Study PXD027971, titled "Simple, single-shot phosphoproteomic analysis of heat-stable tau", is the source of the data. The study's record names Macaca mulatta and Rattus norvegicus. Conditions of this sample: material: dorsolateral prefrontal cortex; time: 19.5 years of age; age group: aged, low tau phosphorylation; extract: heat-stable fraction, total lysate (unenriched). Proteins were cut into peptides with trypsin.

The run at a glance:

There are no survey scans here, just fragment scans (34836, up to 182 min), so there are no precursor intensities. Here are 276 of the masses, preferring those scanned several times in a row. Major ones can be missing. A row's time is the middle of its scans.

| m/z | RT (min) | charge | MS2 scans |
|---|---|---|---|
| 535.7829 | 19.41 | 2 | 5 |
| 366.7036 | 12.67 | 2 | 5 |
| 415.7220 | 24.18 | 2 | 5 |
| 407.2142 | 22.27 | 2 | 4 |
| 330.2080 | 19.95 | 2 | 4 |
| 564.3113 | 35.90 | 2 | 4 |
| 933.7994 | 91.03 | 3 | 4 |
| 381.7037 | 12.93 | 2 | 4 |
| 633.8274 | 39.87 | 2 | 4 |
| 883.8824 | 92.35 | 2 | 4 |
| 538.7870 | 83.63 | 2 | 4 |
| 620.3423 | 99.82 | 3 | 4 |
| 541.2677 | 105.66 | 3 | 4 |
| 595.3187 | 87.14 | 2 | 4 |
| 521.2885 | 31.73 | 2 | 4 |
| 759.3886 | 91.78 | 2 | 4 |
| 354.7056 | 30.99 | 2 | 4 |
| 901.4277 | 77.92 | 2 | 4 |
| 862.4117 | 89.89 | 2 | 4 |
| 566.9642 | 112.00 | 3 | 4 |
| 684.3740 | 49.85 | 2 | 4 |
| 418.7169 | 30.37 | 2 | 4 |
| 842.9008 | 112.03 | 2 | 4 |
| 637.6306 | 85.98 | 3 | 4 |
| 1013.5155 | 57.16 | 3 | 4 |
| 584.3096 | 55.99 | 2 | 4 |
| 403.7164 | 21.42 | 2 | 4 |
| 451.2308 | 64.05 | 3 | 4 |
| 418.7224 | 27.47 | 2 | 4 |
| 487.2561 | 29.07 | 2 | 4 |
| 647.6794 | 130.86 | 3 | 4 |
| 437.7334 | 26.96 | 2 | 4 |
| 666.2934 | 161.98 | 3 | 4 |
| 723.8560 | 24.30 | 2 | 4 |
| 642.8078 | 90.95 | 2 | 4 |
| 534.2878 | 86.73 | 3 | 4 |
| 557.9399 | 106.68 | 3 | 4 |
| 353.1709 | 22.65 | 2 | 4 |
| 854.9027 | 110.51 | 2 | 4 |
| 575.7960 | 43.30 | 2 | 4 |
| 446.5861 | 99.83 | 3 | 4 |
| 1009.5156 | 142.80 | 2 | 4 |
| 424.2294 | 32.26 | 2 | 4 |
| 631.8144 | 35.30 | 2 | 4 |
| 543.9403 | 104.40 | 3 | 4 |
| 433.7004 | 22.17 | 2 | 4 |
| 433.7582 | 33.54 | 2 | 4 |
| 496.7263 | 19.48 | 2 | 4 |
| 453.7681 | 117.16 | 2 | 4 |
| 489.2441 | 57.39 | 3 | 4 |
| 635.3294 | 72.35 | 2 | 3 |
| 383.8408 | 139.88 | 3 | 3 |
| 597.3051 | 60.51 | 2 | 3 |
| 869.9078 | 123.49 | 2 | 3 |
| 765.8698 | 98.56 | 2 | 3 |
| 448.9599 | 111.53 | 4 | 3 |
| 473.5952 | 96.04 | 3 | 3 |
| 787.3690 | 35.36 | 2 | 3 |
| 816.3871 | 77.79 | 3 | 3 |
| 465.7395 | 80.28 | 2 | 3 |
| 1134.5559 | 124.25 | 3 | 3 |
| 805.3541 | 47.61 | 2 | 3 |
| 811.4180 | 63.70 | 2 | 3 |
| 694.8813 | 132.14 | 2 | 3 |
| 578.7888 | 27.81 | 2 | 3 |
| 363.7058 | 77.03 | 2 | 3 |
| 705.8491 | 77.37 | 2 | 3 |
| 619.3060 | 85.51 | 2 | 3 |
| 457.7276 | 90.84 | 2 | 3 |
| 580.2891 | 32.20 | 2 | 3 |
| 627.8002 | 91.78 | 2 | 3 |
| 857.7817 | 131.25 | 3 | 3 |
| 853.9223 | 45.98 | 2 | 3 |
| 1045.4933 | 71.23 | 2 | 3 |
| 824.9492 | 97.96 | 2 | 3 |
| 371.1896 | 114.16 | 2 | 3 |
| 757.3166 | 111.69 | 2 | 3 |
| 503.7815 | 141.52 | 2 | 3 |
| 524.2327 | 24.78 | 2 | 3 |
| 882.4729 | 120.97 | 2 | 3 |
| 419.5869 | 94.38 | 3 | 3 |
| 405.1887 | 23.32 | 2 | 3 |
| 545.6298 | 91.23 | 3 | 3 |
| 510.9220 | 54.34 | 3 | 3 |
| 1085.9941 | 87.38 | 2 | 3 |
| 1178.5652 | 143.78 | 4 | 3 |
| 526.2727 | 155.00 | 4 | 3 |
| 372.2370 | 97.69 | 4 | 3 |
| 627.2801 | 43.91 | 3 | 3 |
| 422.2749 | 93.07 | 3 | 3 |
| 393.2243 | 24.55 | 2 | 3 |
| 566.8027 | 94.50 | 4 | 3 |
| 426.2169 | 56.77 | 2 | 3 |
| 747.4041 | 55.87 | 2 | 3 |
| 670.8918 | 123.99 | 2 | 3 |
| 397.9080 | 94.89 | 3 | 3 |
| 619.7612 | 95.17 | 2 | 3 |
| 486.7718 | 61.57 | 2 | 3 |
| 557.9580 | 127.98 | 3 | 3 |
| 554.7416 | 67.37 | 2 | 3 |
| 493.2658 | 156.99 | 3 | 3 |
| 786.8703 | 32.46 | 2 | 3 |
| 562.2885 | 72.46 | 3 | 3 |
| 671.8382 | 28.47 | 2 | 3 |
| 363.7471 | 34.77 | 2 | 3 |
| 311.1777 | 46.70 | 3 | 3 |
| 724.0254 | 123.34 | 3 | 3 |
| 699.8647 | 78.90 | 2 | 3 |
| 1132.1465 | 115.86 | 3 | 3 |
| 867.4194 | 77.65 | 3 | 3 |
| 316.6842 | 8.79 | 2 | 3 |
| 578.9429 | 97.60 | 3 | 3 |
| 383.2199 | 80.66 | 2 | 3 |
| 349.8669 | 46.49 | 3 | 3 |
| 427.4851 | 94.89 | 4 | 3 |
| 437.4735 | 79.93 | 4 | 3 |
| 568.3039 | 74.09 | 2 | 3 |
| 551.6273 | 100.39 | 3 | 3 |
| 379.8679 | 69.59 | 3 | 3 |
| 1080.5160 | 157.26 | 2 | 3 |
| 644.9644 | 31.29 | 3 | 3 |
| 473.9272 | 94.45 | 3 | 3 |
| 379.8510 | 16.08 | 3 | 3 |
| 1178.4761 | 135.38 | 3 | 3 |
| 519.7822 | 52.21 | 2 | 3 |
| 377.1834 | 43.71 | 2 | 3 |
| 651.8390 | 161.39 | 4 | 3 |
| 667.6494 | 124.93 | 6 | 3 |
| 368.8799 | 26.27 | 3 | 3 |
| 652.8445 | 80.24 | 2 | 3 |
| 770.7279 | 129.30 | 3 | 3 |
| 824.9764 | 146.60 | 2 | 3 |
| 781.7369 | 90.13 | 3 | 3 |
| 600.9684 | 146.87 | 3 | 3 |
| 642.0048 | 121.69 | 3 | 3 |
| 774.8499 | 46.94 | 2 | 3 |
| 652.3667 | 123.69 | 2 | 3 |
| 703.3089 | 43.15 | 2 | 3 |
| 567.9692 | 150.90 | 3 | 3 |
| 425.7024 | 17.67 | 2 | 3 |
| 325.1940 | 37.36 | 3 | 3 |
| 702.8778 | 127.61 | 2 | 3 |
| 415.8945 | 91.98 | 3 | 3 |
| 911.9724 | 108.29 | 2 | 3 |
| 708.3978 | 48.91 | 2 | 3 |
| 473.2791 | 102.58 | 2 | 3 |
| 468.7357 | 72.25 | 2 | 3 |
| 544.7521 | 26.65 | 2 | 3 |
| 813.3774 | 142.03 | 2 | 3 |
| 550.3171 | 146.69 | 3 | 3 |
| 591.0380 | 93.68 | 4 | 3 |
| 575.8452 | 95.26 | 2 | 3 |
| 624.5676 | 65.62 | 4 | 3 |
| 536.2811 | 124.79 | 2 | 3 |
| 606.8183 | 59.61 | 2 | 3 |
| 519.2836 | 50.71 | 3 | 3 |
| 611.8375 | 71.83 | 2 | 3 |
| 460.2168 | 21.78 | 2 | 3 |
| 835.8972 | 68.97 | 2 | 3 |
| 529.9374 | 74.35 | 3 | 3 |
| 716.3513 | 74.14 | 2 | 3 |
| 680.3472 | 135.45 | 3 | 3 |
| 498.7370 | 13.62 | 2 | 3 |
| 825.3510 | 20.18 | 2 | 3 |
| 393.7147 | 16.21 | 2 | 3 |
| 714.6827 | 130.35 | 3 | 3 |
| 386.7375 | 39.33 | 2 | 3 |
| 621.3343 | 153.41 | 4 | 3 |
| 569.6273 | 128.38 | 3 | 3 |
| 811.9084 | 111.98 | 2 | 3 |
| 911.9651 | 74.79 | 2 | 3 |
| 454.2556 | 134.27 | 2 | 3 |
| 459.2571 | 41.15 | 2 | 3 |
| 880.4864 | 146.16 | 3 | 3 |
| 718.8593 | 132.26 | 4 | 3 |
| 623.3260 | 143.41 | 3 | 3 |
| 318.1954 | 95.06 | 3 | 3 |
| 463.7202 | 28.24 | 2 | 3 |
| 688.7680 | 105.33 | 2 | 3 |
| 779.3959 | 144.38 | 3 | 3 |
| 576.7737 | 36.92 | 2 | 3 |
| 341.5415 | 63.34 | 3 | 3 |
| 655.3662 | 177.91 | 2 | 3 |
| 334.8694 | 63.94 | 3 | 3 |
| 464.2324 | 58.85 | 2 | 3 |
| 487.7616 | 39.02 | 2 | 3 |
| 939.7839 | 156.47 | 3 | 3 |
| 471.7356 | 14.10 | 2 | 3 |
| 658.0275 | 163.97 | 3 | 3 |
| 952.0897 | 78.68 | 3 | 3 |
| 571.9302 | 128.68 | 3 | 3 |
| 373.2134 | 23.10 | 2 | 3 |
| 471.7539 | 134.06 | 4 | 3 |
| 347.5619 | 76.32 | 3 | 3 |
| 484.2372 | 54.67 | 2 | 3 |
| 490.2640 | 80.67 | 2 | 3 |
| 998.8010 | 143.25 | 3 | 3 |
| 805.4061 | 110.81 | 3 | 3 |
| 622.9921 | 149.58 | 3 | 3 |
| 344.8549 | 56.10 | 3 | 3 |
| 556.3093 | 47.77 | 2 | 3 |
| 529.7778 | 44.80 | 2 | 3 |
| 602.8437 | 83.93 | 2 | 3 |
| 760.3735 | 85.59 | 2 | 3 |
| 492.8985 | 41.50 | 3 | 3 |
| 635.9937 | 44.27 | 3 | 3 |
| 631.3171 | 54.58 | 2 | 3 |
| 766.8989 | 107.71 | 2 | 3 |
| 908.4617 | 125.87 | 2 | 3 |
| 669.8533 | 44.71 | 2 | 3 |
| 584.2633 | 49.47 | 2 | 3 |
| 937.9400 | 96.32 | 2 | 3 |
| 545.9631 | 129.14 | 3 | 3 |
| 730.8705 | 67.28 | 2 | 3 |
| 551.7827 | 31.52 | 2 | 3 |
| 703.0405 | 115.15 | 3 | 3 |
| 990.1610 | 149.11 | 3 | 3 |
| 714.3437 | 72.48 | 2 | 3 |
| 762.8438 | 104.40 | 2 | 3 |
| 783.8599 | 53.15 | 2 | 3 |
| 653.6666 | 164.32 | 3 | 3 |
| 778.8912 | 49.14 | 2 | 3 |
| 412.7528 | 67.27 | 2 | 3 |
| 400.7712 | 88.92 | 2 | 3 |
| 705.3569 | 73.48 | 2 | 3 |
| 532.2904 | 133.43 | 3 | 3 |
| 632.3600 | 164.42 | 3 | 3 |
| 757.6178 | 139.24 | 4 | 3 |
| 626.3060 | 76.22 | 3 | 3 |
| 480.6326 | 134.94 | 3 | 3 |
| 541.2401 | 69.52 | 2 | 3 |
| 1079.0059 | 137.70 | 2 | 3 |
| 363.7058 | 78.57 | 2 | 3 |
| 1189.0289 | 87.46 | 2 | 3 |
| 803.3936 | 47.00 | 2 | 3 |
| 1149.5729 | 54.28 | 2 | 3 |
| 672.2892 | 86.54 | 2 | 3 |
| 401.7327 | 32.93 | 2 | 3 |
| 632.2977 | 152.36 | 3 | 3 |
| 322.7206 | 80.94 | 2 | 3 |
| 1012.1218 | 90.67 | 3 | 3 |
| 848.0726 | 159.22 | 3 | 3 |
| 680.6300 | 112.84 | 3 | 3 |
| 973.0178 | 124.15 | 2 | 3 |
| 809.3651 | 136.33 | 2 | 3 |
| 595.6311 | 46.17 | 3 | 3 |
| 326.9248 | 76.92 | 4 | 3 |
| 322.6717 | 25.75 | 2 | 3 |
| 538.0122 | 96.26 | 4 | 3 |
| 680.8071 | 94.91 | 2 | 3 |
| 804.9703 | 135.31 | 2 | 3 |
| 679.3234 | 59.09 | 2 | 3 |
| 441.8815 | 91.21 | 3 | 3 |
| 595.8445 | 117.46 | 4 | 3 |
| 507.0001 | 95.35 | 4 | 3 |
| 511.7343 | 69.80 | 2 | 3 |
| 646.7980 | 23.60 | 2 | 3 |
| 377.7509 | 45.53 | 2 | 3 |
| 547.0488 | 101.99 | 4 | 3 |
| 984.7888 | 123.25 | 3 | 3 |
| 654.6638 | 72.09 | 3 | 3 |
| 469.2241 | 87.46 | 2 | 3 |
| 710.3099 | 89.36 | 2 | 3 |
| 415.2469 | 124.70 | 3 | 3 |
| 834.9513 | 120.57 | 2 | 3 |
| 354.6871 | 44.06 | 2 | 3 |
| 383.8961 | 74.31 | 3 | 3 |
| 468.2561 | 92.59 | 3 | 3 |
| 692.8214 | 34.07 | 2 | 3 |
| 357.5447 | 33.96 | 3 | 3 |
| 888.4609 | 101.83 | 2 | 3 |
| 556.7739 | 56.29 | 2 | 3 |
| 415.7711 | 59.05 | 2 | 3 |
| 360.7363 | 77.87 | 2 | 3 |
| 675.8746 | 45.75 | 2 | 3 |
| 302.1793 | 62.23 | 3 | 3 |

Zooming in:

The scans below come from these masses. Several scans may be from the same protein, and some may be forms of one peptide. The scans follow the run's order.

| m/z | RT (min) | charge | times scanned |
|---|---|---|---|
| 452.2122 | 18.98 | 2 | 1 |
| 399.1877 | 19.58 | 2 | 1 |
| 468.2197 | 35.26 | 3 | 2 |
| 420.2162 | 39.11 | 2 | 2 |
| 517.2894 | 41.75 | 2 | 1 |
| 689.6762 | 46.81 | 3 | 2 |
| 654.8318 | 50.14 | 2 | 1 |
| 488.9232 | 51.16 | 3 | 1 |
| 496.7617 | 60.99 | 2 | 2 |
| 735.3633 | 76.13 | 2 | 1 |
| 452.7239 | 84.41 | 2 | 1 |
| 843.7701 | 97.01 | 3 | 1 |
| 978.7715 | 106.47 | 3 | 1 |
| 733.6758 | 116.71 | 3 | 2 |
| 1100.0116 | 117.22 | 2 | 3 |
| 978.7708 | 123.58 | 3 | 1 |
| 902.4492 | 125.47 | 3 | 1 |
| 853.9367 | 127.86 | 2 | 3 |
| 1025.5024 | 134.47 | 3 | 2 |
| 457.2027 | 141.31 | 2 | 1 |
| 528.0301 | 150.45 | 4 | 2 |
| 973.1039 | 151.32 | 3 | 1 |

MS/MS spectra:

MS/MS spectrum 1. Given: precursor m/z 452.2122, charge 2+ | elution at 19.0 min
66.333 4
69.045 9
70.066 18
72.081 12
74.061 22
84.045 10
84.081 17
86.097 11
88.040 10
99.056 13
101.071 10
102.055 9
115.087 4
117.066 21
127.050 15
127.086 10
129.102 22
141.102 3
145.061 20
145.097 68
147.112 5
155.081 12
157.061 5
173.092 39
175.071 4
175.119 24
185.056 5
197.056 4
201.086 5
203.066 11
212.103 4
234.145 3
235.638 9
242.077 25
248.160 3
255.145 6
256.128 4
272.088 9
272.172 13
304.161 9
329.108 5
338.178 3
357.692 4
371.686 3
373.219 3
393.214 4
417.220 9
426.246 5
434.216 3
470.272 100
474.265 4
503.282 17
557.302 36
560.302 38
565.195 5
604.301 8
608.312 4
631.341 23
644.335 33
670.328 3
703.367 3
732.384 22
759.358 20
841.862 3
Sequence: GSDSSPTPR (confidence 99%)
Source protein: Syntaphilin (EGK_02574, G7N2Q8)
Fragment matches: 70.066 (imm. P), 74.061 (imm. T), 88.040 (imm. D), 117.066 (a2), 127.050 (b2-H2O), 145.061 (b2), 157.061 (int. SS-H2O), 175.071 (int. SS), 175.119 (y1), 185.056 (int. SD-H2O), 203.066 (int. SD), 235.638 (y4 2+), 242.077 (b3-H2O), 255.145 (y2-NH3), 272.172 (y2), 329.108 (b4-H2O), 373.219 (y3), 470.272 (y4), 557.302 (y5), 644.335 (y6), 759.358 (y7)
Probably co-isolated: TATAGPGTTK, 2+, precursor 452.74. Ions: 147.112 (y1), 173.092 (b2), 248.160 (y2), 503.282 (y5), 560.302 (y6), 631.341 (y7), 732.384 (y8)

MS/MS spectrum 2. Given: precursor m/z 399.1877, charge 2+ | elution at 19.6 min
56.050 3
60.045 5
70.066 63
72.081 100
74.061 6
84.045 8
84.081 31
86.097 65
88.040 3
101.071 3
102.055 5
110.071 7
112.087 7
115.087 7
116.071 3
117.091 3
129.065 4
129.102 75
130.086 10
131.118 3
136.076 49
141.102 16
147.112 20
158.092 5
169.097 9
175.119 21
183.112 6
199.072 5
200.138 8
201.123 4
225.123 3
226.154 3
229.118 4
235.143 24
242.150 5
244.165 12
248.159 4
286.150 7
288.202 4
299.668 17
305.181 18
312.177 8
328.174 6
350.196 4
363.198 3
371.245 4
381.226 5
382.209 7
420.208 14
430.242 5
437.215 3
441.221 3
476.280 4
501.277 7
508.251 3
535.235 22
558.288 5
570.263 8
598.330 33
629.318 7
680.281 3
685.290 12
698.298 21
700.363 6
Sequence: VYDDGTK (confidence 99%)
Source protein: PALM2 and AKAP2 fusion (PALM2AKAP2, F7C0F7)
Fragment matches: 72.081 (imm. V), 74.061 (imm. T), 84.081 (imm. K-NH3), 88.040 (imm. D), 129.102 (y1-H2O), 130.086 (y1-NH3), 136.076 (imm. Y), 147.112 (y1), 235.143 (a2), 248.159 (y2), 305.181 (y3), 420.208 (y4), 535.235 (y5), 680.281 (y6-H2O), 698.298 (y6)

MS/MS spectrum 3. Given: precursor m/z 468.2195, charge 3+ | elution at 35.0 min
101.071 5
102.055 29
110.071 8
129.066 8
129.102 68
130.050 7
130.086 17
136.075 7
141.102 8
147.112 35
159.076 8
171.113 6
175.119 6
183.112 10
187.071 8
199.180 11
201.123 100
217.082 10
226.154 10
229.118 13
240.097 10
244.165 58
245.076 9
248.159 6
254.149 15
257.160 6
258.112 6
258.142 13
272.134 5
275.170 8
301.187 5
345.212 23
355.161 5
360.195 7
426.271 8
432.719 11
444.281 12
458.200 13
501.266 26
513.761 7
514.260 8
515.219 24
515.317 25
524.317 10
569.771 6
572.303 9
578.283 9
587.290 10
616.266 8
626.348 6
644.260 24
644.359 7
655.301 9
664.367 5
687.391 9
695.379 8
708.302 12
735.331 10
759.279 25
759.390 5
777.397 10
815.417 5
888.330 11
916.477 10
Sequence: DRGEGEDEAVTPK (confidence 99%)
Source protein: Reticulon (RTN1, I2CY00)
Fragment matches: 102.055 (imm. E), 129.102 (y1-H2O), 130.086 (y1-NH3), 147.112 (y1), 226.154 (y2-H2O), 244.165 (y2), 258.112 (b5 2+), 272.134 (b2), 345.212 (y3), 426.271 (y4-H2O), 444.281 (y4), 458.200 (b4), 515.219 (b5), 515.317 (y5), 616.266 (a6), 626.348 (y6-H2O), 644.260 (b6), 644.359 (y6), 759.390 (y7), 888.330 (b8)
Probably co-isolated: DLEQTDKAPEQK, 3+, precursor 467.90. Ions: 229.118 (b2), 275.170 (y2), 501.266 (y4), 572.303 (y5), 815.417 (y7), 916.477 (y8)

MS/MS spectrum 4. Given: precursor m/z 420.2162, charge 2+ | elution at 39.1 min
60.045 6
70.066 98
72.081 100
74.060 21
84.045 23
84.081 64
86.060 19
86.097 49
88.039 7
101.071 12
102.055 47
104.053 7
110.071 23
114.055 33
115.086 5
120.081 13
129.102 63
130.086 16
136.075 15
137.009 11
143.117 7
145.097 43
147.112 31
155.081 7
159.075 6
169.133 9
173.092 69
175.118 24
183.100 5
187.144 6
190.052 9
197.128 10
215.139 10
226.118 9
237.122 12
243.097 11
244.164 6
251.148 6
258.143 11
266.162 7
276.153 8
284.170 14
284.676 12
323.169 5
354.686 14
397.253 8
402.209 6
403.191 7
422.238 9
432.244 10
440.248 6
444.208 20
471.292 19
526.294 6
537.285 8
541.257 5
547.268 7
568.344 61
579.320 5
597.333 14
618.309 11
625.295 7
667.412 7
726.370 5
Sequence: (ac)-AEAELHK (confidence 99%)
Source protein: PALM2 and AKAP2 fusion (PALM2AKAP2, F7C0F7)
Fragment matches: 84.045 (imm. E-H2O), 84.081 (imm. K-NH3), 86.060 (a1), 86.097 (imm. L/I), 102.055 (imm. E), 110.071 (imm. H), 114.055 (b1), 129.102 (y1-H2O), 130.086 (y1-NH3), 147.112 (y1), 243.097 (b2), 266.162 (y2-H2O), 284.170 (y2), 354.686 (y6-H2O 2+), 397.253 (y3), 526.294 (y4), 579.320 (y5-H2O), 597.333 (y5), 726.370 (y6)
Probably co-isolated: KDEAPVADGVEK, 3+, precursor 419.88. Ions: 276.153 (y2), 432.244 (y4), 444.208 (b4), 541.257 (b5), 547.268 (y5), 618.309 (y6)

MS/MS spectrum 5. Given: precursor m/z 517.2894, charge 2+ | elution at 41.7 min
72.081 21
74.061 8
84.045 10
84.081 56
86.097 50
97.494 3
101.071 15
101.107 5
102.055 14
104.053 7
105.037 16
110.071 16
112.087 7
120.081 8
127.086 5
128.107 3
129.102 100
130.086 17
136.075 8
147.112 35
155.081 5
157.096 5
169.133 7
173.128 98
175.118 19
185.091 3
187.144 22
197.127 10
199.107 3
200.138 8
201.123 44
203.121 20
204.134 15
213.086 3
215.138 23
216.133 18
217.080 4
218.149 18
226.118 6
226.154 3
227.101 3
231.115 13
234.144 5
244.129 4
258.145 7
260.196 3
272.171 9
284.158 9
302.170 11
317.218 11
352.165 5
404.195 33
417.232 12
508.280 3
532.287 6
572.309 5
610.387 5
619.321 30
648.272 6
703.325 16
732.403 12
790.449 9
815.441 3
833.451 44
Sequence: TVTISKPCGK (confidence 99%)
Source protein: Pleiotrophin (Ptn, P63090, Rattus norvegicus)
Fragment matches: 72.081 (imm. V), 74.061 (a1), 84.081 (imm. K-NH3), 86.097 (imm. L/I), 101.107 (imm. K), 129.102 (y1-H2O), 130.086 (y1-NH3), 147.112 (y1), 173.128 (a2), 187.144 (int. TI-CO), 197.127 (int. TI-H2O), 201.123 (b2), 204.134 (y2), 215.138 (int. TI), 216.133 (int. SK), 226.154 (int. KP), 284.158 (b3-H2O), 302.170 (b3), 404.195 (y4), 417.232 (y8 2+), 508.280 (precursor-H2O 2+), 532.287 (y5), 619.321 (y6), 732.403 (y7), 815.441 (y8-H2O), 833.451 (y8)

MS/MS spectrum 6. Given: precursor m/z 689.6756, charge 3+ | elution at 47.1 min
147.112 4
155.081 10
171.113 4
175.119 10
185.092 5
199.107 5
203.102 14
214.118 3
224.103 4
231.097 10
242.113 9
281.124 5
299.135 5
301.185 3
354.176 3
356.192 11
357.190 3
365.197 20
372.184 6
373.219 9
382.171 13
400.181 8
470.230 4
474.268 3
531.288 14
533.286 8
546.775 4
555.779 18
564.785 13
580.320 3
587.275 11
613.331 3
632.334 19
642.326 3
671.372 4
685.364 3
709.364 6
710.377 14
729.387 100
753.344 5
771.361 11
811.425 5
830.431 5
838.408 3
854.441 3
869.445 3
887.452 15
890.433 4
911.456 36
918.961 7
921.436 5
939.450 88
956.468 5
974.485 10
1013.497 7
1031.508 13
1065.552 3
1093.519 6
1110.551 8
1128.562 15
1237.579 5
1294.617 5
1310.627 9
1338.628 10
Sequence: TEEARPSPAPGSGTPTGTPTR (confidence 99%)
Source protein: Septin-1 (TBC1D10B, F6SZC3)
Fragment matches: 155.081 (int. PG), 171.113 (int. TP-CO), 175.119 (y1), 185.092 (int. PS), 199.107 (int. TP), 203.102 (a2), 224.103 (int. PGS-H2O), 231.097 (b2), 242.113 (int. PGS), 299.135 (int. PGSG), 356.192 (y3-NH3), 357.190 (int. EAR), 365.197 (y7 2+), 373.219 (y3), 400.181 (int. PGSGT), 470.230 (b9 2+), 474.268 (y4), 531.288 (y5), 555.779 (y12-H2O 2+), 564.785 (y12 2+), 587.275 (b5), 632.334 (y6), 729.387 (y7), 753.344 (b7-H2O), 771.361 (b7), 830.431 (y8), 854.441 (y18 2+), 869.445 (y9-H2O), 887.452 (y9), 911.456 (a9), 918.961 (y19 2+), 921.436 (b9-H2O), 939.450 (b9), 956.468 (y10-H2O), 974.485 (y10), 1013.497 (y11-H2O), 1031.508 (y11), 1093.519 (b11), 1110.551 (y12-H2O), 1128.562 (y12), 1237.579 (b13), 1310.627 (a14), 1338.628 (b14)

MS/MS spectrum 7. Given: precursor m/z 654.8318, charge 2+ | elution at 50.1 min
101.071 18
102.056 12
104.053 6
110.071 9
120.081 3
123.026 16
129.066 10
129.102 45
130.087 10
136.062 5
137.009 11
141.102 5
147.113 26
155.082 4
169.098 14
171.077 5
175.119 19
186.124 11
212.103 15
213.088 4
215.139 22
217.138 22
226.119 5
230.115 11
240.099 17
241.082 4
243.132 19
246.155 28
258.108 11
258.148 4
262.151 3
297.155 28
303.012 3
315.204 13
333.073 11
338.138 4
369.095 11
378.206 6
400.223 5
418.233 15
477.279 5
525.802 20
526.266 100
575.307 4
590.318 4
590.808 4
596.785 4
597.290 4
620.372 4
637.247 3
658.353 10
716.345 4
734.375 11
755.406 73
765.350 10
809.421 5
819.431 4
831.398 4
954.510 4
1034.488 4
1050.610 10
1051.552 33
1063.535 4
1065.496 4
Sequence: QEPAQPPISDAR (confidence 99%)
Source protein: Wiskott-Aldrich syndrome protein family member (WASF3, F7DDG6)
Fragment matches: 101.071 (a1), 102.056 (imm. E), 175.119 (y1), 230.115 (a2), 240.099 (b2-H2O), 241.082 (b2-NH3), 246.155 (y2), 258.108 (b2), 297.155 (int. PAQ), 338.138 (b3-NH3), 378.206 (y7 2+), 590.808 (y11 2+), 658.353 (y6), 755.406 (y7), 954.510 (y9), 1051.552 (y10)

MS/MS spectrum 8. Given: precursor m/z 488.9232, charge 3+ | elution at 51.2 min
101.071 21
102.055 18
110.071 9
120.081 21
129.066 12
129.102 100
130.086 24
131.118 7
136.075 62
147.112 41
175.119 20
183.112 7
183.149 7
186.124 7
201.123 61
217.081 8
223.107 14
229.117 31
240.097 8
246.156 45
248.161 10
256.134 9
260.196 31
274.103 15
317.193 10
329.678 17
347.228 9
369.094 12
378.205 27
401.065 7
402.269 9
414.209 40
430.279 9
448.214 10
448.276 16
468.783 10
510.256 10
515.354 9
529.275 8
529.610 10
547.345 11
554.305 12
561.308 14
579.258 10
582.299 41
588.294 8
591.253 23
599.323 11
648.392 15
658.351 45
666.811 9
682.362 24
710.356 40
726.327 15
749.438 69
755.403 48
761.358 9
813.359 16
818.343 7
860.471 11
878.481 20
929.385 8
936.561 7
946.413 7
Compared with scan 7, this peptide measures about 156.10 Da heavier. The peaks in common include scan 7's y1, y2, y6, y7 and y7 2+. Moved by the same mass: that scan's b2 to 414.209 (b3 here).
Sequence: RQEPAQPPISDAR (confidence 99%)
Source protein: Wiskott-Aldrich syndrome protein family member (WASF3, F7DDG6)
Fragment matches: 101.071 (imm. Q), 102.055 (imm. E), 175.119 (y1), 246.156 (y2), 256.134 (b4 2+), 274.103 (int. SDA), 329.678 (y6 2+), 378.205 (y7 2+), 414.209 (b3), 448.214 (y4), 510.256 (int. PPISD), 554.305 (a5), 582.299 (b5), 658.351 (y6), 682.362 (a6), 710.356 (b6), 755.403 (y7)

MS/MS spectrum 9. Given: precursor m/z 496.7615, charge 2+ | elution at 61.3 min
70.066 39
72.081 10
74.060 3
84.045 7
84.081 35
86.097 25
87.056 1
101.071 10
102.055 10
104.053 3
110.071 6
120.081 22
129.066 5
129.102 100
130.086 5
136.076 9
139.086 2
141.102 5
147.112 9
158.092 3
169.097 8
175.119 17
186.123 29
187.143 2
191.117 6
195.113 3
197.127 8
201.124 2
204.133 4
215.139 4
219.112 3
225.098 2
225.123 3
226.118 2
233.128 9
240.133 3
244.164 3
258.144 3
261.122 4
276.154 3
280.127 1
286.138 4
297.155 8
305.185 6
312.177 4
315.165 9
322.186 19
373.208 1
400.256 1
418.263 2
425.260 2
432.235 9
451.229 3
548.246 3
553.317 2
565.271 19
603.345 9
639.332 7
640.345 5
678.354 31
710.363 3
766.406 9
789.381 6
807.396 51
Sequence: GKELNEFR (confidence 99%)
Source protein: Prefoldin subunit 2 (PFDN2, F6V169)
Fragment matches: 84.045 (imm. E-H2O), 84.081 (imm. K-NH3), 86.097 (imm. L/I), 87.056 (imm. N), 102.055 (imm. E), 120.081 (imm. F), 158.092 (y1-NH3), 169.097 (b2-NH3), 175.119 (y1), 186.123 (b2), 297.155 (b3-H2O), 315.165 (b3), 322.186 (y2), 451.229 (y3), 548.246 (y4-NH3), 565.271 (y4), 678.354 (y5), 789.381 (y6-H2O), 807.396 (y6)
Probably co-isolated: GAPYNALTGK, 2+, precursor 496.26. Ions: 129.066 (b2), 147.112 (y1), 204.133 (y2), 226.118 (b3), 418.263 (y4), 603.345 (y6), 766.406 (y7)

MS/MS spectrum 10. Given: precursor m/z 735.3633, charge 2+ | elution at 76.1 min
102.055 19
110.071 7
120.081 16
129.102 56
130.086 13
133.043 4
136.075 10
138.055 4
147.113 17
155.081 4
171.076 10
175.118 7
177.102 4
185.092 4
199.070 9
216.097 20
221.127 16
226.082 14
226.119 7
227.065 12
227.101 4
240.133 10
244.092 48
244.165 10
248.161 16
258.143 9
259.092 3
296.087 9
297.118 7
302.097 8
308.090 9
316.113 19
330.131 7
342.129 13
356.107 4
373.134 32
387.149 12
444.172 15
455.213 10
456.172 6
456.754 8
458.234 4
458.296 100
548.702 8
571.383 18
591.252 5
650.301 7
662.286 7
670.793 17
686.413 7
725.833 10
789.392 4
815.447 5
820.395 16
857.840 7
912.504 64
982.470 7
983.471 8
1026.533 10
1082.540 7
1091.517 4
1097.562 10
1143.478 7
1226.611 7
Sequence: NEEANPEDIPLTK (confidence 90%)
Source protein: Protocadherin 7 (PCDH7, I2CUP1)
Fragment matches: 102.055 (imm. E), 129.102 (y1-H2O), 130.086 (y1-NH3), 147.113 (y1), 216.097 (a2), 226.082 (b2-H2O), 227.065 (b2-NH3), 227.101 (int. PE), 244.092 (b2), 248.161 (y2), 259.092 (int. EE), 330.131 (int. EEA), 342.129 (int. PED), 356.107 (b3-NH3), 373.134 (b3), 444.172 (b4), 455.213 (int. PEDI), 456.172 (int. NPED), 456.754 (y8 2+), 458.296 (y4), 571.383 (y5), 686.413 (y6), 815.447 (y7), 912.504 (y8), 1026.533 (y9), 1226.611 (y11)

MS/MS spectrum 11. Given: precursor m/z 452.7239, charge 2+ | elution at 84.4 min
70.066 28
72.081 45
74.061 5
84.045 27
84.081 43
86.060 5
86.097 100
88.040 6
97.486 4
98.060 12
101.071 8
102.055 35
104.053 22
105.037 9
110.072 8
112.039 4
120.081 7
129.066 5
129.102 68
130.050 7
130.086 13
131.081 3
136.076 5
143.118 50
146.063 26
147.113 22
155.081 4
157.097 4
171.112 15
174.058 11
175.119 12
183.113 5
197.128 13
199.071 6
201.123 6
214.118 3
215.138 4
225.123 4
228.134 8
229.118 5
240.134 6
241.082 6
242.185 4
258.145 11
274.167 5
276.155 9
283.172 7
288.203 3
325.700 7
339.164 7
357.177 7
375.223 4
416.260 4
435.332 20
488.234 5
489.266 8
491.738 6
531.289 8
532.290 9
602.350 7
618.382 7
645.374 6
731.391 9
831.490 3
Sequence: (ac)-MEINVEK (confidence 99%)
Source protein: PALM2 and AKAP2 fusion (PALM2AKAP2, F7C0F7)
Fragment matches: 72.081 (imm. V), 84.045 (imm. E-H2O), 84.081 (imm. K-NH3), 86.097 (imm. L/I), 102.055 (imm. E), 104.053 (imm. M), 129.102 (y1-H2O), 130.086 (y1-NH3), 146.063 (a1), 147.113 (y1), 174.058 (b1), 258.145 (y2-H2O), 276.155 (y2), 339.164 (int. EIN-H2O), 357.177 (int. EIN), 375.223 (y3), 489.266 (y4), 602.350 (y5), 731.391 (y6)

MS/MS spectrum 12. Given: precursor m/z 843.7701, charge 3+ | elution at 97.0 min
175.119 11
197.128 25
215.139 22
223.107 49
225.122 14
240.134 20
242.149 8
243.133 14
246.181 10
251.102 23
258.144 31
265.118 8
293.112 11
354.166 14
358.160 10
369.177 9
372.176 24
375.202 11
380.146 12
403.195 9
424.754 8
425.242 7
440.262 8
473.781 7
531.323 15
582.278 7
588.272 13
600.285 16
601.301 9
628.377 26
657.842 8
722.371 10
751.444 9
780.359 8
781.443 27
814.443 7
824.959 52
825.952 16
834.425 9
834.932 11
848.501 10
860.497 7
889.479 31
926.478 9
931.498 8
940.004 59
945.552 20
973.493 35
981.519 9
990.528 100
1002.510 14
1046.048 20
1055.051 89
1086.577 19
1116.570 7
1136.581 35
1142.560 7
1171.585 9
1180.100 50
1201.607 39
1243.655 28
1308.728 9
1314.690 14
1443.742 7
Sequence: GLSYETTESPRPVGQLADRPEVK (confidence 99%)
Source protein: Reticulon (RTN1, I2CY00)
Fragment matches: 197.128 (int. PV), 223.107 (int. SY-CO), 240.134 (b3-H2O), 242.149 (int. QL), 246.181 (y2), 251.102 (int. SY), 258.144 (b3), 265.118 (int. YE-CO), 293.112 (int. YE), 380.146 (int. SYE), 403.195 (b4-H2O), 628.377 (y5), 781.443 (y14 2+), 814.443 (y7), 824.959 (y15 2+), 889.479 (y16 2+), 931.498 (y17-NH3 2+), 940.004 (y17 2+), 981.519 (y18-H2O 2+), 990.528 (y18 2+), 1046.048 (y19-H2O 2+), 1055.051 (y19 2+), 1136.581 (y20 2+), 1142.560 (b21 2+), 1171.585 (y21-NH3 2+), 1180.100 (y21 2+), 1308.728 (y12)

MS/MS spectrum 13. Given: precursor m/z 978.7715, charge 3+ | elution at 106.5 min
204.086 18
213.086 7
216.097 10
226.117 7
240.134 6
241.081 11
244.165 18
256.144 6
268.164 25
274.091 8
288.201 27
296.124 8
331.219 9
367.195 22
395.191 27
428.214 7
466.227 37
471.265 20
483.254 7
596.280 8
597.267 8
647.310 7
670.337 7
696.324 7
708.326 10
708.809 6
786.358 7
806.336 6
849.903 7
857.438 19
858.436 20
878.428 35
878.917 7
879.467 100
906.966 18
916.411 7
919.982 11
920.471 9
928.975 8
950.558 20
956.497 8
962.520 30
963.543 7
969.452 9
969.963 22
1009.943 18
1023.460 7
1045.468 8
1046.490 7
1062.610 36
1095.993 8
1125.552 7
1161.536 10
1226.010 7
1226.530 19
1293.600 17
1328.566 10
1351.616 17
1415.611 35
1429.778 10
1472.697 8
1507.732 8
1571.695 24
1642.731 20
Sequence: QSPVAMETASTGMAGVSSAM(ox)DHTFSTTSK isolated at M+1 (confidence 90%)
Source protein: Reticulon (RTN1, I2CY00)
Fragment matches: 216.097 (b2), 268.164 (int. PVA), 296.124 (b3-NH3), 395.191 (b4-NH3), 466.227 (b5-NH3), 483.254 (b5), 596.280 (b6-H2O), 597.267 (b6-NH3), 670.337 (y6), 786.358 (y15 2+), 1009.943 (y20 2+), 1023.460 (y9), 1045.468 (y21 2+), 1095.993 (y22 2+), 1226.010 (y24 2+), 1328.566 (y12), 1351.616 (y13-CH4SO), 1415.611 (y13), 1571.695 (y15), 1642.731 (y16)

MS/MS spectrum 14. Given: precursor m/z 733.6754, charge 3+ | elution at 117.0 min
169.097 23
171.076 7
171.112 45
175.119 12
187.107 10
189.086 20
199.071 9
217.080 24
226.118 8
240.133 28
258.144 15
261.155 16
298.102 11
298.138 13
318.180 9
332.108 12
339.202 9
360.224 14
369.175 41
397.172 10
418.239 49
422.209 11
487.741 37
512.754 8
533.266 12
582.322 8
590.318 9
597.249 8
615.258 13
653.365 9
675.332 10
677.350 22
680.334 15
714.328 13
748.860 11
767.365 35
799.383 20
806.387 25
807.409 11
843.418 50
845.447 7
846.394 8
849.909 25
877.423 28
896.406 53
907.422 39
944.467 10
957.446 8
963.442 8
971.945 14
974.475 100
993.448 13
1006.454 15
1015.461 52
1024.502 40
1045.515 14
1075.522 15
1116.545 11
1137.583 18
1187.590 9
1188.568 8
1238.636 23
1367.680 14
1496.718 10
Sequence: GLFSSDSGIEMTPAESTEVNK (confidence 99%)
Source protein: Reticulon (RTN1, I2CY00)
Fragment matches: 171.112 (b2), 261.155 (y2), 298.138 (int. PAE), 318.180 (b3), 360.224 (y3), 487.741 (y9 2+), 590.318 (y5), 615.258 (int. PAESTE), 677.350 (y6), 806.387 (y7), 846.394 (b9-H2O), 877.423 (y8), 957.446 (y9-NH3), 974.475 (y9), 993.448 (b10), 1075.522 (y10)
Probably co-isolated: GLSEDTTEETLKESFDGSVR, 3+, precursor 734.01. Ions: 175.119 (y1), 258.144 (b3), 418.239 (y4), 533.266 (y5), 680.334 (y6), 767.365 (y7), 896.406 (y8), 1024.502 (y9), 1137.583 (y10), 1238.636 (y11), 1367.680 (y12), 1496.718 (y13)

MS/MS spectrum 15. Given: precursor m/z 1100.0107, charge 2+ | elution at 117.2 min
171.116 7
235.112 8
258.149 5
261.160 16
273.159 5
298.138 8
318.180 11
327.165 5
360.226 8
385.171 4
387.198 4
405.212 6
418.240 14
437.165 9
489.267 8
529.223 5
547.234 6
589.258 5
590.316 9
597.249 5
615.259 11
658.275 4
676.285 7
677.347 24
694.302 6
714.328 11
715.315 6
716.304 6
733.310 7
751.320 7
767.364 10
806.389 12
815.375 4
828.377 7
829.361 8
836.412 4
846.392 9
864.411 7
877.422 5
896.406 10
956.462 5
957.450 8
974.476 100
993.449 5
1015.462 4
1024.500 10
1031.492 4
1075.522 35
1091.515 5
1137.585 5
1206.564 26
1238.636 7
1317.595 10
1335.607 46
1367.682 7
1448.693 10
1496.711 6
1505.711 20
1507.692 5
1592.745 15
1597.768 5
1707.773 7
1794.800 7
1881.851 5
Same neutral mass as scan 14, at another charge and at about the same time. The peaks in common include scan 14's b10, y3, y5, y6, y7, y8, y9 and y10.
Sequence: GLFSSDSGIEMTPAESTEVNK (confidence 99%)
Source protein: Reticulon (RTN1, I2CY00)
Fragment matches: 261.160 (int. LF), 298.138 (int. PAE), 318.180 (b3), 360.226 (y3), 385.171 (int. PAES), 387.198 (b4-H2O), 405.212 (b4), 437.165 (int. FSSD), 489.267 (y4), 589.258 (b6-H2O), 590.316 (y5), 615.259 (int. PAESTE), 676.285 (b7-H2O), 677.347 (y6), 694.302 (b7), 733.310 (b8-H2O), 751.320 (b8), 806.389 (y7), 836.412 (a9), 846.392 (b9-H2O), 864.411 (b9), 877.422 (y8), 956.462 (y9-H2O), 957.450 (y9-NH3), 974.476 (y9), 993.449 (b10), 1075.522 (y10), 1206.564 (y11), 1317.595 (y12-H2O), 1335.607 (y12), 1448.693 (y13), 1505.711 (y14), 1592.745 (y15), 1707.773 (y16), 1794.800 (y17), 1881.851 (y18)

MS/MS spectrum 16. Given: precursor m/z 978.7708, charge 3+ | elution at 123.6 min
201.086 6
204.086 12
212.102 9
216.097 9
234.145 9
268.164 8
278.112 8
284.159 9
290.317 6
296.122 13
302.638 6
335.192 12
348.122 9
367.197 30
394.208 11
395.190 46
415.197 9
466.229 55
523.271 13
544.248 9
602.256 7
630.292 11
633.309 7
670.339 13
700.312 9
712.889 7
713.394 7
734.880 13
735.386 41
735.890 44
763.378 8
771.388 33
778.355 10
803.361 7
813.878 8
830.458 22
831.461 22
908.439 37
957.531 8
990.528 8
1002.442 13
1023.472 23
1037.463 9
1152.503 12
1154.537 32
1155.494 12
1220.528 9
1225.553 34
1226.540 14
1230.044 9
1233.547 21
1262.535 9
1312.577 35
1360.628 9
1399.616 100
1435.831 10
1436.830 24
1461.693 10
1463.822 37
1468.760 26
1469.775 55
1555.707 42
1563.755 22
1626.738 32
Sequence: QSPVAM(ox)ETASTGMAGVSSAMDHTFSTTSK isolated at M+1 (confidence 99%)
Source protein: Reticulon (RTN1, I2CY00)
Fragment matches: 216.097 (b2), 234.145 (y2), 268.164 (int. PVA), 284.159 (int. SPV), 296.122 (b3-NH3), 335.192 (y3), 348.122 (int. AM(ox)E), 394.208 (b4-H2O), 395.190 (b4-NH3), 466.229 (b5-NH3), 523.271 (y5), 630.292 (b6), 670.339 (y6), 700.312 (y13 2+), 771.388 (y7), 778.355 (y15 2+), 813.878 (y16 2+), 908.439 (y8), 1023.472 (y9), 1037.463 (y21 2+), 1152.503 (y23 2+), 1225.553 (y11), 1312.577 (y12), 1399.616 (y13), 1555.707 (y15), 1626.738 (y16)

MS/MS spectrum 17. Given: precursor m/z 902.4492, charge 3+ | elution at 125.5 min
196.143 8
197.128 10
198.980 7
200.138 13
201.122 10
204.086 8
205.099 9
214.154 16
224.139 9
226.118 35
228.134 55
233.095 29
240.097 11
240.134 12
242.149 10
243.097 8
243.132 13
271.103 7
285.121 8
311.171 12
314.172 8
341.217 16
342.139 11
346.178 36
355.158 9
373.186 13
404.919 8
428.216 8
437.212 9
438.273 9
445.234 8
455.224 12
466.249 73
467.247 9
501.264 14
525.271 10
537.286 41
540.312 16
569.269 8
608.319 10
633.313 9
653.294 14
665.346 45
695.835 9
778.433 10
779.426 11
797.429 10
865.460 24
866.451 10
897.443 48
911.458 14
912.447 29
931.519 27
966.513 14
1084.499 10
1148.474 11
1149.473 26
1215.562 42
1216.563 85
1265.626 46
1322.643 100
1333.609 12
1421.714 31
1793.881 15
Sequence: GSGSALGGPLDPQFVGPSDTSLGAAPGHR (confidence 90%)
Source protein: FYVE, RhoGEF and PH domain-containing protein 1 (FGD1, I2CTY0)
Fragment matches: 201.122 (int. SL), 226.118 (int. PQ), 228.134 (int. LGG), 240.134 (int. AAP), 242.149 (int. ALG), 271.103 (b4-H2O), 342.139 (b5-H2O), 373.186 (int. PQF), 455.224 (b6-H2O), 466.249 (y4), 537.286 (y5), 569.269 (b8-H2O), 608.319 (y6), 633.313 (y13 2+), 665.346 (y7), 778.433 (y8), 797.429 (b10), 865.460 (y9), 897.443 (y18 2+), 912.447 (b11), 966.513 (y10), 1265.626 (y13), 1322.643 (y14), 1421.714 (y15), 1793.881 (y18)

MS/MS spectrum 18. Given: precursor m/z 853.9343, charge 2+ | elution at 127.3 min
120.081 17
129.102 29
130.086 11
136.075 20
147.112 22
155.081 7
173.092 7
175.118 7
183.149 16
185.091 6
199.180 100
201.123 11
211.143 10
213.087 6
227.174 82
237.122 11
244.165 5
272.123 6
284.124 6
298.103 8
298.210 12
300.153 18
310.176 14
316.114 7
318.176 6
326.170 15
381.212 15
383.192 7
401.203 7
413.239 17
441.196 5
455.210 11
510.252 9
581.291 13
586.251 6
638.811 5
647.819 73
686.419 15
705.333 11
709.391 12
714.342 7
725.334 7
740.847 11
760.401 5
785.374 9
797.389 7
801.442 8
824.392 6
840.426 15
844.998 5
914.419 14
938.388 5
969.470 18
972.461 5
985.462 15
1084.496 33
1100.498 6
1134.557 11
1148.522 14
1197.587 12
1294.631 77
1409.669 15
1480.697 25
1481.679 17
Sequence: ILADPLDEMKAEAYK (confidence 99%)
Source protein: Reticulon (RTN1, I2CY00)
Fragment matches: 129.102 (y1-H2O), 130.086 (y1-NH3), 136.075 (imm. Y), 147.112 (y1), 183.149 (int. PL-CO), 185.091 (int. DP-CO), 199.180 (a2), 211.143 (int. PL), 213.087 (int. DP), 227.174 (b2), 272.123 (int. AEA), 284.124 (int. ADP), 298.210 (b3), 300.153 (int. LAD), 310.176 (y2), 326.170 (int. DPL), 381.212 (y3), 413.239 (b4), 441.196 (int. DPLD), 455.210 (int. PLDE), 510.252 (y4), 581.291 (y5), 586.251 (int. PLDEM), 638.811 (y11-H2O 2+), 647.819 (y11 2+), 705.333 (y12 2+), 709.391 (y6), 714.342 (int. PLDEMK), 740.847 (y13 2+), 797.389 (y14 2+), 840.426 (y7), 969.470 (y8), 1084.496 (y9), 1197.587 (y10), 1294.631 (y11), 1409.669 (y12), 1480.697 (y13)

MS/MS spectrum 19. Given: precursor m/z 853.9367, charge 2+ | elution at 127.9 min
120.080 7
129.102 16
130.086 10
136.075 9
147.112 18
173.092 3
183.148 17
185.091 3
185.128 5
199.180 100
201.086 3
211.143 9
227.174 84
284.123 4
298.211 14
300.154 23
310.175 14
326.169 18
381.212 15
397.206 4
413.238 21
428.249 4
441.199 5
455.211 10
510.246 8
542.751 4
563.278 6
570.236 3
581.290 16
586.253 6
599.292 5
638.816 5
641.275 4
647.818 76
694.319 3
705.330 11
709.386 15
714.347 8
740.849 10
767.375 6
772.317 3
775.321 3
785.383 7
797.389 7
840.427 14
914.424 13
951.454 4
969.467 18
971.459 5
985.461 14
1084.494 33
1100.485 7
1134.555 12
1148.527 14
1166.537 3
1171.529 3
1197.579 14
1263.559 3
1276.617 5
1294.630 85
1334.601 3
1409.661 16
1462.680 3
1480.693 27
The same precursor as scan 18. The peaks in common include that scan's y10, y11, y11 2+, y12, y12 2+, y13, y13 2+ and y14 2+.
Sequence: ILADPLDEMKAEAYK (confidence 99%)
Source protein: Reticulon (RTN1, I2CY00)
Fragment matches: 129.102 (y1-H2O), 130.086 (y1-NH3), 136.075 (imm. Y), 147.112 (y1), 173.092 (int. AE-CO), 183.148 (int. PL-CO), 185.128 (int. LA), 199.180 (a2), 201.086 (int. AE), 211.143 (int. PL), 227.174 (b2), 284.123 (int. ADP), 298.211 (b3), 300.154 (int. LAD), 310.175 (y2), 326.169 (int. DPL), 381.212 (y3), 397.206 (int. LADP), 413.238 (b4), 441.199 (int. DPLD), 455.211 (int. PLDE), 542.751 (y9 2+), 563.278 (y5-H2O), 581.290 (y5), 586.253 (int. PLDEM), 599.292 (y10 2+), 638.816 (y11-H2O 2+), 647.818 (y11 2+), 705.330 (y12 2+), 709.386 (y6), 714.347 (int. PLDEMK), 740.849 (y13 2+), 797.389 (y14 2+), 840.427 (y7), 951.454 (y8-H2O), 969.467 (y8), 1084.494 (y9), 1197.579 (y10), 1276.617 (y11-H2O), 1294.630 (y11), 1409.661 (y12), 1462.680 (y13-H2O), 1480.693 (y13)

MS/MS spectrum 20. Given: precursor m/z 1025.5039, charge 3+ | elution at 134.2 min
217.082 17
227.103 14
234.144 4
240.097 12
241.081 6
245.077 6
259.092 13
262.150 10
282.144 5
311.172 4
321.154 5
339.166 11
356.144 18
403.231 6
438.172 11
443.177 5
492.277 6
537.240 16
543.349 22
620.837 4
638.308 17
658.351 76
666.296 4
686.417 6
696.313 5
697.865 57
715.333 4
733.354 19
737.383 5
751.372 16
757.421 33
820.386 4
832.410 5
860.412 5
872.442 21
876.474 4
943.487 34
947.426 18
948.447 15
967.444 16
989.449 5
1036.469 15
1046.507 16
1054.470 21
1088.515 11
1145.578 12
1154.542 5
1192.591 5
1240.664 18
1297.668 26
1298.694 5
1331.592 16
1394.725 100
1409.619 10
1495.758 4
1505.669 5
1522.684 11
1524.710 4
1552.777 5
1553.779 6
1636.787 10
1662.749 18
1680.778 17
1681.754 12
Sequence: ENGHVTISESPEELGTPGPSLADVPGLESR (confidence 99%)
Source protein: Reticulon (RTN1, I2CY00)
Fragment matches: 217.082 (int. SE), 227.103 (int. PE), 241.081 (int. EE-H2O), 259.092 (int. EE), 262.150 (y2), 339.166 (int. PGPS), 356.144 (int. PEE), 438.172 (b4), 443.177 (int. ESPE), 537.240 (b5), 620.837 (y12 2+), 658.351 (y6), 696.313 (b13-H2O 2+), 697.865 (y14 2+), 733.354 (b7-H2O), 751.372 (b7), 757.421 (y7), 820.386 (b8-H2O), 872.442 (y8), 943.487 (y9), 967.444 (b9), 1036.469 (b10-H2O), 1054.470 (b10), 1240.664 (y12), 1297.668 (y13), 1394.725 (y14), 1409.619 (b13), 1495.758 (y15), 1505.669 (b14-NH3), 1522.684 (b14), 1552.777 (y16), 1553.779 (y16 iso1), 1662.749 (b16-H2O), 1680.778 (b16)

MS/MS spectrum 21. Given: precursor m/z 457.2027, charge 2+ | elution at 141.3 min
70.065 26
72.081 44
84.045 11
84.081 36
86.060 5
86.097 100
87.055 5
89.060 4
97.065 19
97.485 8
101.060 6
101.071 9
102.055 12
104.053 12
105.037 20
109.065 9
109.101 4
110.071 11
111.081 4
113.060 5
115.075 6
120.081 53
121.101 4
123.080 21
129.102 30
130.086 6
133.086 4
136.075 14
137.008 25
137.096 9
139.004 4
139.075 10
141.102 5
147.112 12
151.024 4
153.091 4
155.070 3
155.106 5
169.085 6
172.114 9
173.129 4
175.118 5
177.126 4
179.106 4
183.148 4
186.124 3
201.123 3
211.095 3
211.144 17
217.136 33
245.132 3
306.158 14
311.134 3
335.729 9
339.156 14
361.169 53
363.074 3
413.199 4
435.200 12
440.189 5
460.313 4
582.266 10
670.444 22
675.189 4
Sequence: unknown

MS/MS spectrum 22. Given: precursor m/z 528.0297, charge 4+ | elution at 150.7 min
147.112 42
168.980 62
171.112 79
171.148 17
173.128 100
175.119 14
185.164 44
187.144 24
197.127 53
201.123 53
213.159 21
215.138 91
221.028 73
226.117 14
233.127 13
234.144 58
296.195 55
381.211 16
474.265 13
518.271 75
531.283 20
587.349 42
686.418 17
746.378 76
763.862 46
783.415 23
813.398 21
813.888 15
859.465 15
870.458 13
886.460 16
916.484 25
Sequence: AVLTVVKDDDHGILDHFSK (confidence 99%)
Source protein: PALM2 and AKAP2 fusion (PALM2AKAP2, F7C0F7)
Fragment matches: 147.112 (y1), 171.112 (b2), 234.144 (y2), 381.211 (y3), 518.271 (y4), 531.283 (b15 3+), 746.378 (y6), 763.862 (y13 2+), 813.398 (y14 2+), 859.465 (y7), 916.484 (y8)

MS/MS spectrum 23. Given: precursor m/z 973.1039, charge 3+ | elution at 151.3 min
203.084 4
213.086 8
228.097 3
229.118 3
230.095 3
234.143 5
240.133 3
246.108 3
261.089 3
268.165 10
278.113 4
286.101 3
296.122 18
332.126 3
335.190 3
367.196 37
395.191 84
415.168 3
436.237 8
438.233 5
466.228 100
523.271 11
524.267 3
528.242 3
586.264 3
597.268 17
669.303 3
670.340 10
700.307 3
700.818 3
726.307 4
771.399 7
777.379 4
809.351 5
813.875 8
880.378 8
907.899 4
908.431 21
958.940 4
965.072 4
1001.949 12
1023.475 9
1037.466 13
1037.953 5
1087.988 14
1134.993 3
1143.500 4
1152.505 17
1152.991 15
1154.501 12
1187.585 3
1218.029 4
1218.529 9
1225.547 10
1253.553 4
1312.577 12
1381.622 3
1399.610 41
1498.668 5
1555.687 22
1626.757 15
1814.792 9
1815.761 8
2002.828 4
Sequence: QSPVAMETASTGMAGVSSAMDHTFSTTSK (confidence 99%)
Source protein: Reticulon (RTN1, I2CY00)
Fragment matches: 203.084 (int. AM), 228.097 (int. STG-H2O), 234.143 (y2), 246.108 (int. STG), 261.089 (int. ME), 268.165 (int. PVA), 296.122 (b3-NH3), 332.126 (int. AME), 335.190 (y3), 395.191 (b4-NH3), 436.237 (y4), 466.228 (b5-NH3), 523.271 (y5), 597.268 (b6-NH3), 670.340 (y6), 700.307 (y13 2+), 726.307 (b7-NH3), 771.399 (y7), 813.875 (y16 2+), 907.899 (y18 2+), 908.431 (y8), 1001.949 (y20 2+), 1023.475 (y9), 1037.466 (y21 2+), 1087.988 (y22 2+), 1143.500 (b12-NH3), 1152.505 (y23 2+), 1154.501 (y10), 1218.029 (y24 2+), 1218.529 (y24 2+ iso1), 1225.547 (y11), 1253.553 (y25 2+), 1312.577 (y12), 1381.622 (y13-H2O), 1399.610 (y13), 1498.668 (y14), 1555.687 (y15), 1626.757 (y16), 1814.792 (y18)

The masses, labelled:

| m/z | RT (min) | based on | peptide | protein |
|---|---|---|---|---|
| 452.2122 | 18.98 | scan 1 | GSDSSPTPR | Syntaphilin (G7N2Q8) |
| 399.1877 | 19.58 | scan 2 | VYDDGTK | PALM2AKAP2 |
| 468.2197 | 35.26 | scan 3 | DRGEGEDEAVTPK | RTN1 |
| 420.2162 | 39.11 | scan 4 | (ac)-AEAELHK | PALM2AKAP2 |
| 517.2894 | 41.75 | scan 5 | TVTISKPCGK | Ptn |
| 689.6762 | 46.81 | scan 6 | TEEARPSPAPGSGTPTGTPTR | TBC1D10B |
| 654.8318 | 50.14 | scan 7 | QEPAQPPISDAR | WASF3 |
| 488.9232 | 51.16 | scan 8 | RQEPAQPPISDAR | WASF3 |
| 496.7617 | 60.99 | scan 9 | GKELNEFR | PFDN2 |
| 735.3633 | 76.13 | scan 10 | NEEANPEDIPLTK | PCDH7 |
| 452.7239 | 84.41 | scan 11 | (ac)-MEINVEK | PALM2AKAP2 |
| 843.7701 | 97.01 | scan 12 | GLSYETTESPRPVGQLADRPEVK | RTN1 |
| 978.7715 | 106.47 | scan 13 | QSPVAMETASTGMAGVSSAM(ox)DHTFSTTSK isolated at M+1 | RTN1 |
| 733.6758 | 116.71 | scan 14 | GLFSSDSGIEMTPAESTEVNK | RTN1 |
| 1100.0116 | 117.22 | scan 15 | GLFSSDSGIEMTPAESTEVNK | RTN1 |
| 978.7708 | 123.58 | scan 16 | QSPVAM(ox)ETASTGMAGVSSAMDHTFSTTSK isolated at M+1 | RTN1 |
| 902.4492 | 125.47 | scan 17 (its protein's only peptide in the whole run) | GSGSALGGPLDPQFVGPSDTSLGAAPGHR | FGD1 (rests on one peptide) |
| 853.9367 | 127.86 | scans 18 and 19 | ILADPLDEMKAEAYK | RTN1 |
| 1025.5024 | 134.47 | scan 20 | ENGHVTISESPEELGTPGPSLADVPGLESR | RTN1 |
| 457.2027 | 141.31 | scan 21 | not assigned | - |
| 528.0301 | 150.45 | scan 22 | AVLTVVKDDDHGILDHFSK | PALM2AKAP2 |
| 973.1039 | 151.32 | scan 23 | QSPVAMETASTGMAGVSSAMDHTFSTTSK | RTN1 |

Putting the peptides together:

- Scans 2, 4, 11 and 22: 4 peptides of PALM2 and AKAP2 fusion (PALM2AKAP2, F7C0F7). These scans cover residues 2-8, 170-176, 203-209 and 911-929 of its 1328 residues.
- Scans 3, 12, 13, 14, 15, 16, 18, 19, 20 and 23: 6 peptides of Reticulon (RTN1, I2CY00). These scans cover residues 24-36, 70-98, 130-195 and 365-387 of its 776 residues.
- Scans 7 and 8: 2 peptides of Wiskott-Aldrich syndrome protein family member (WASF3, F7DDG6). These scans cover residues 429-441 of its 502 residues.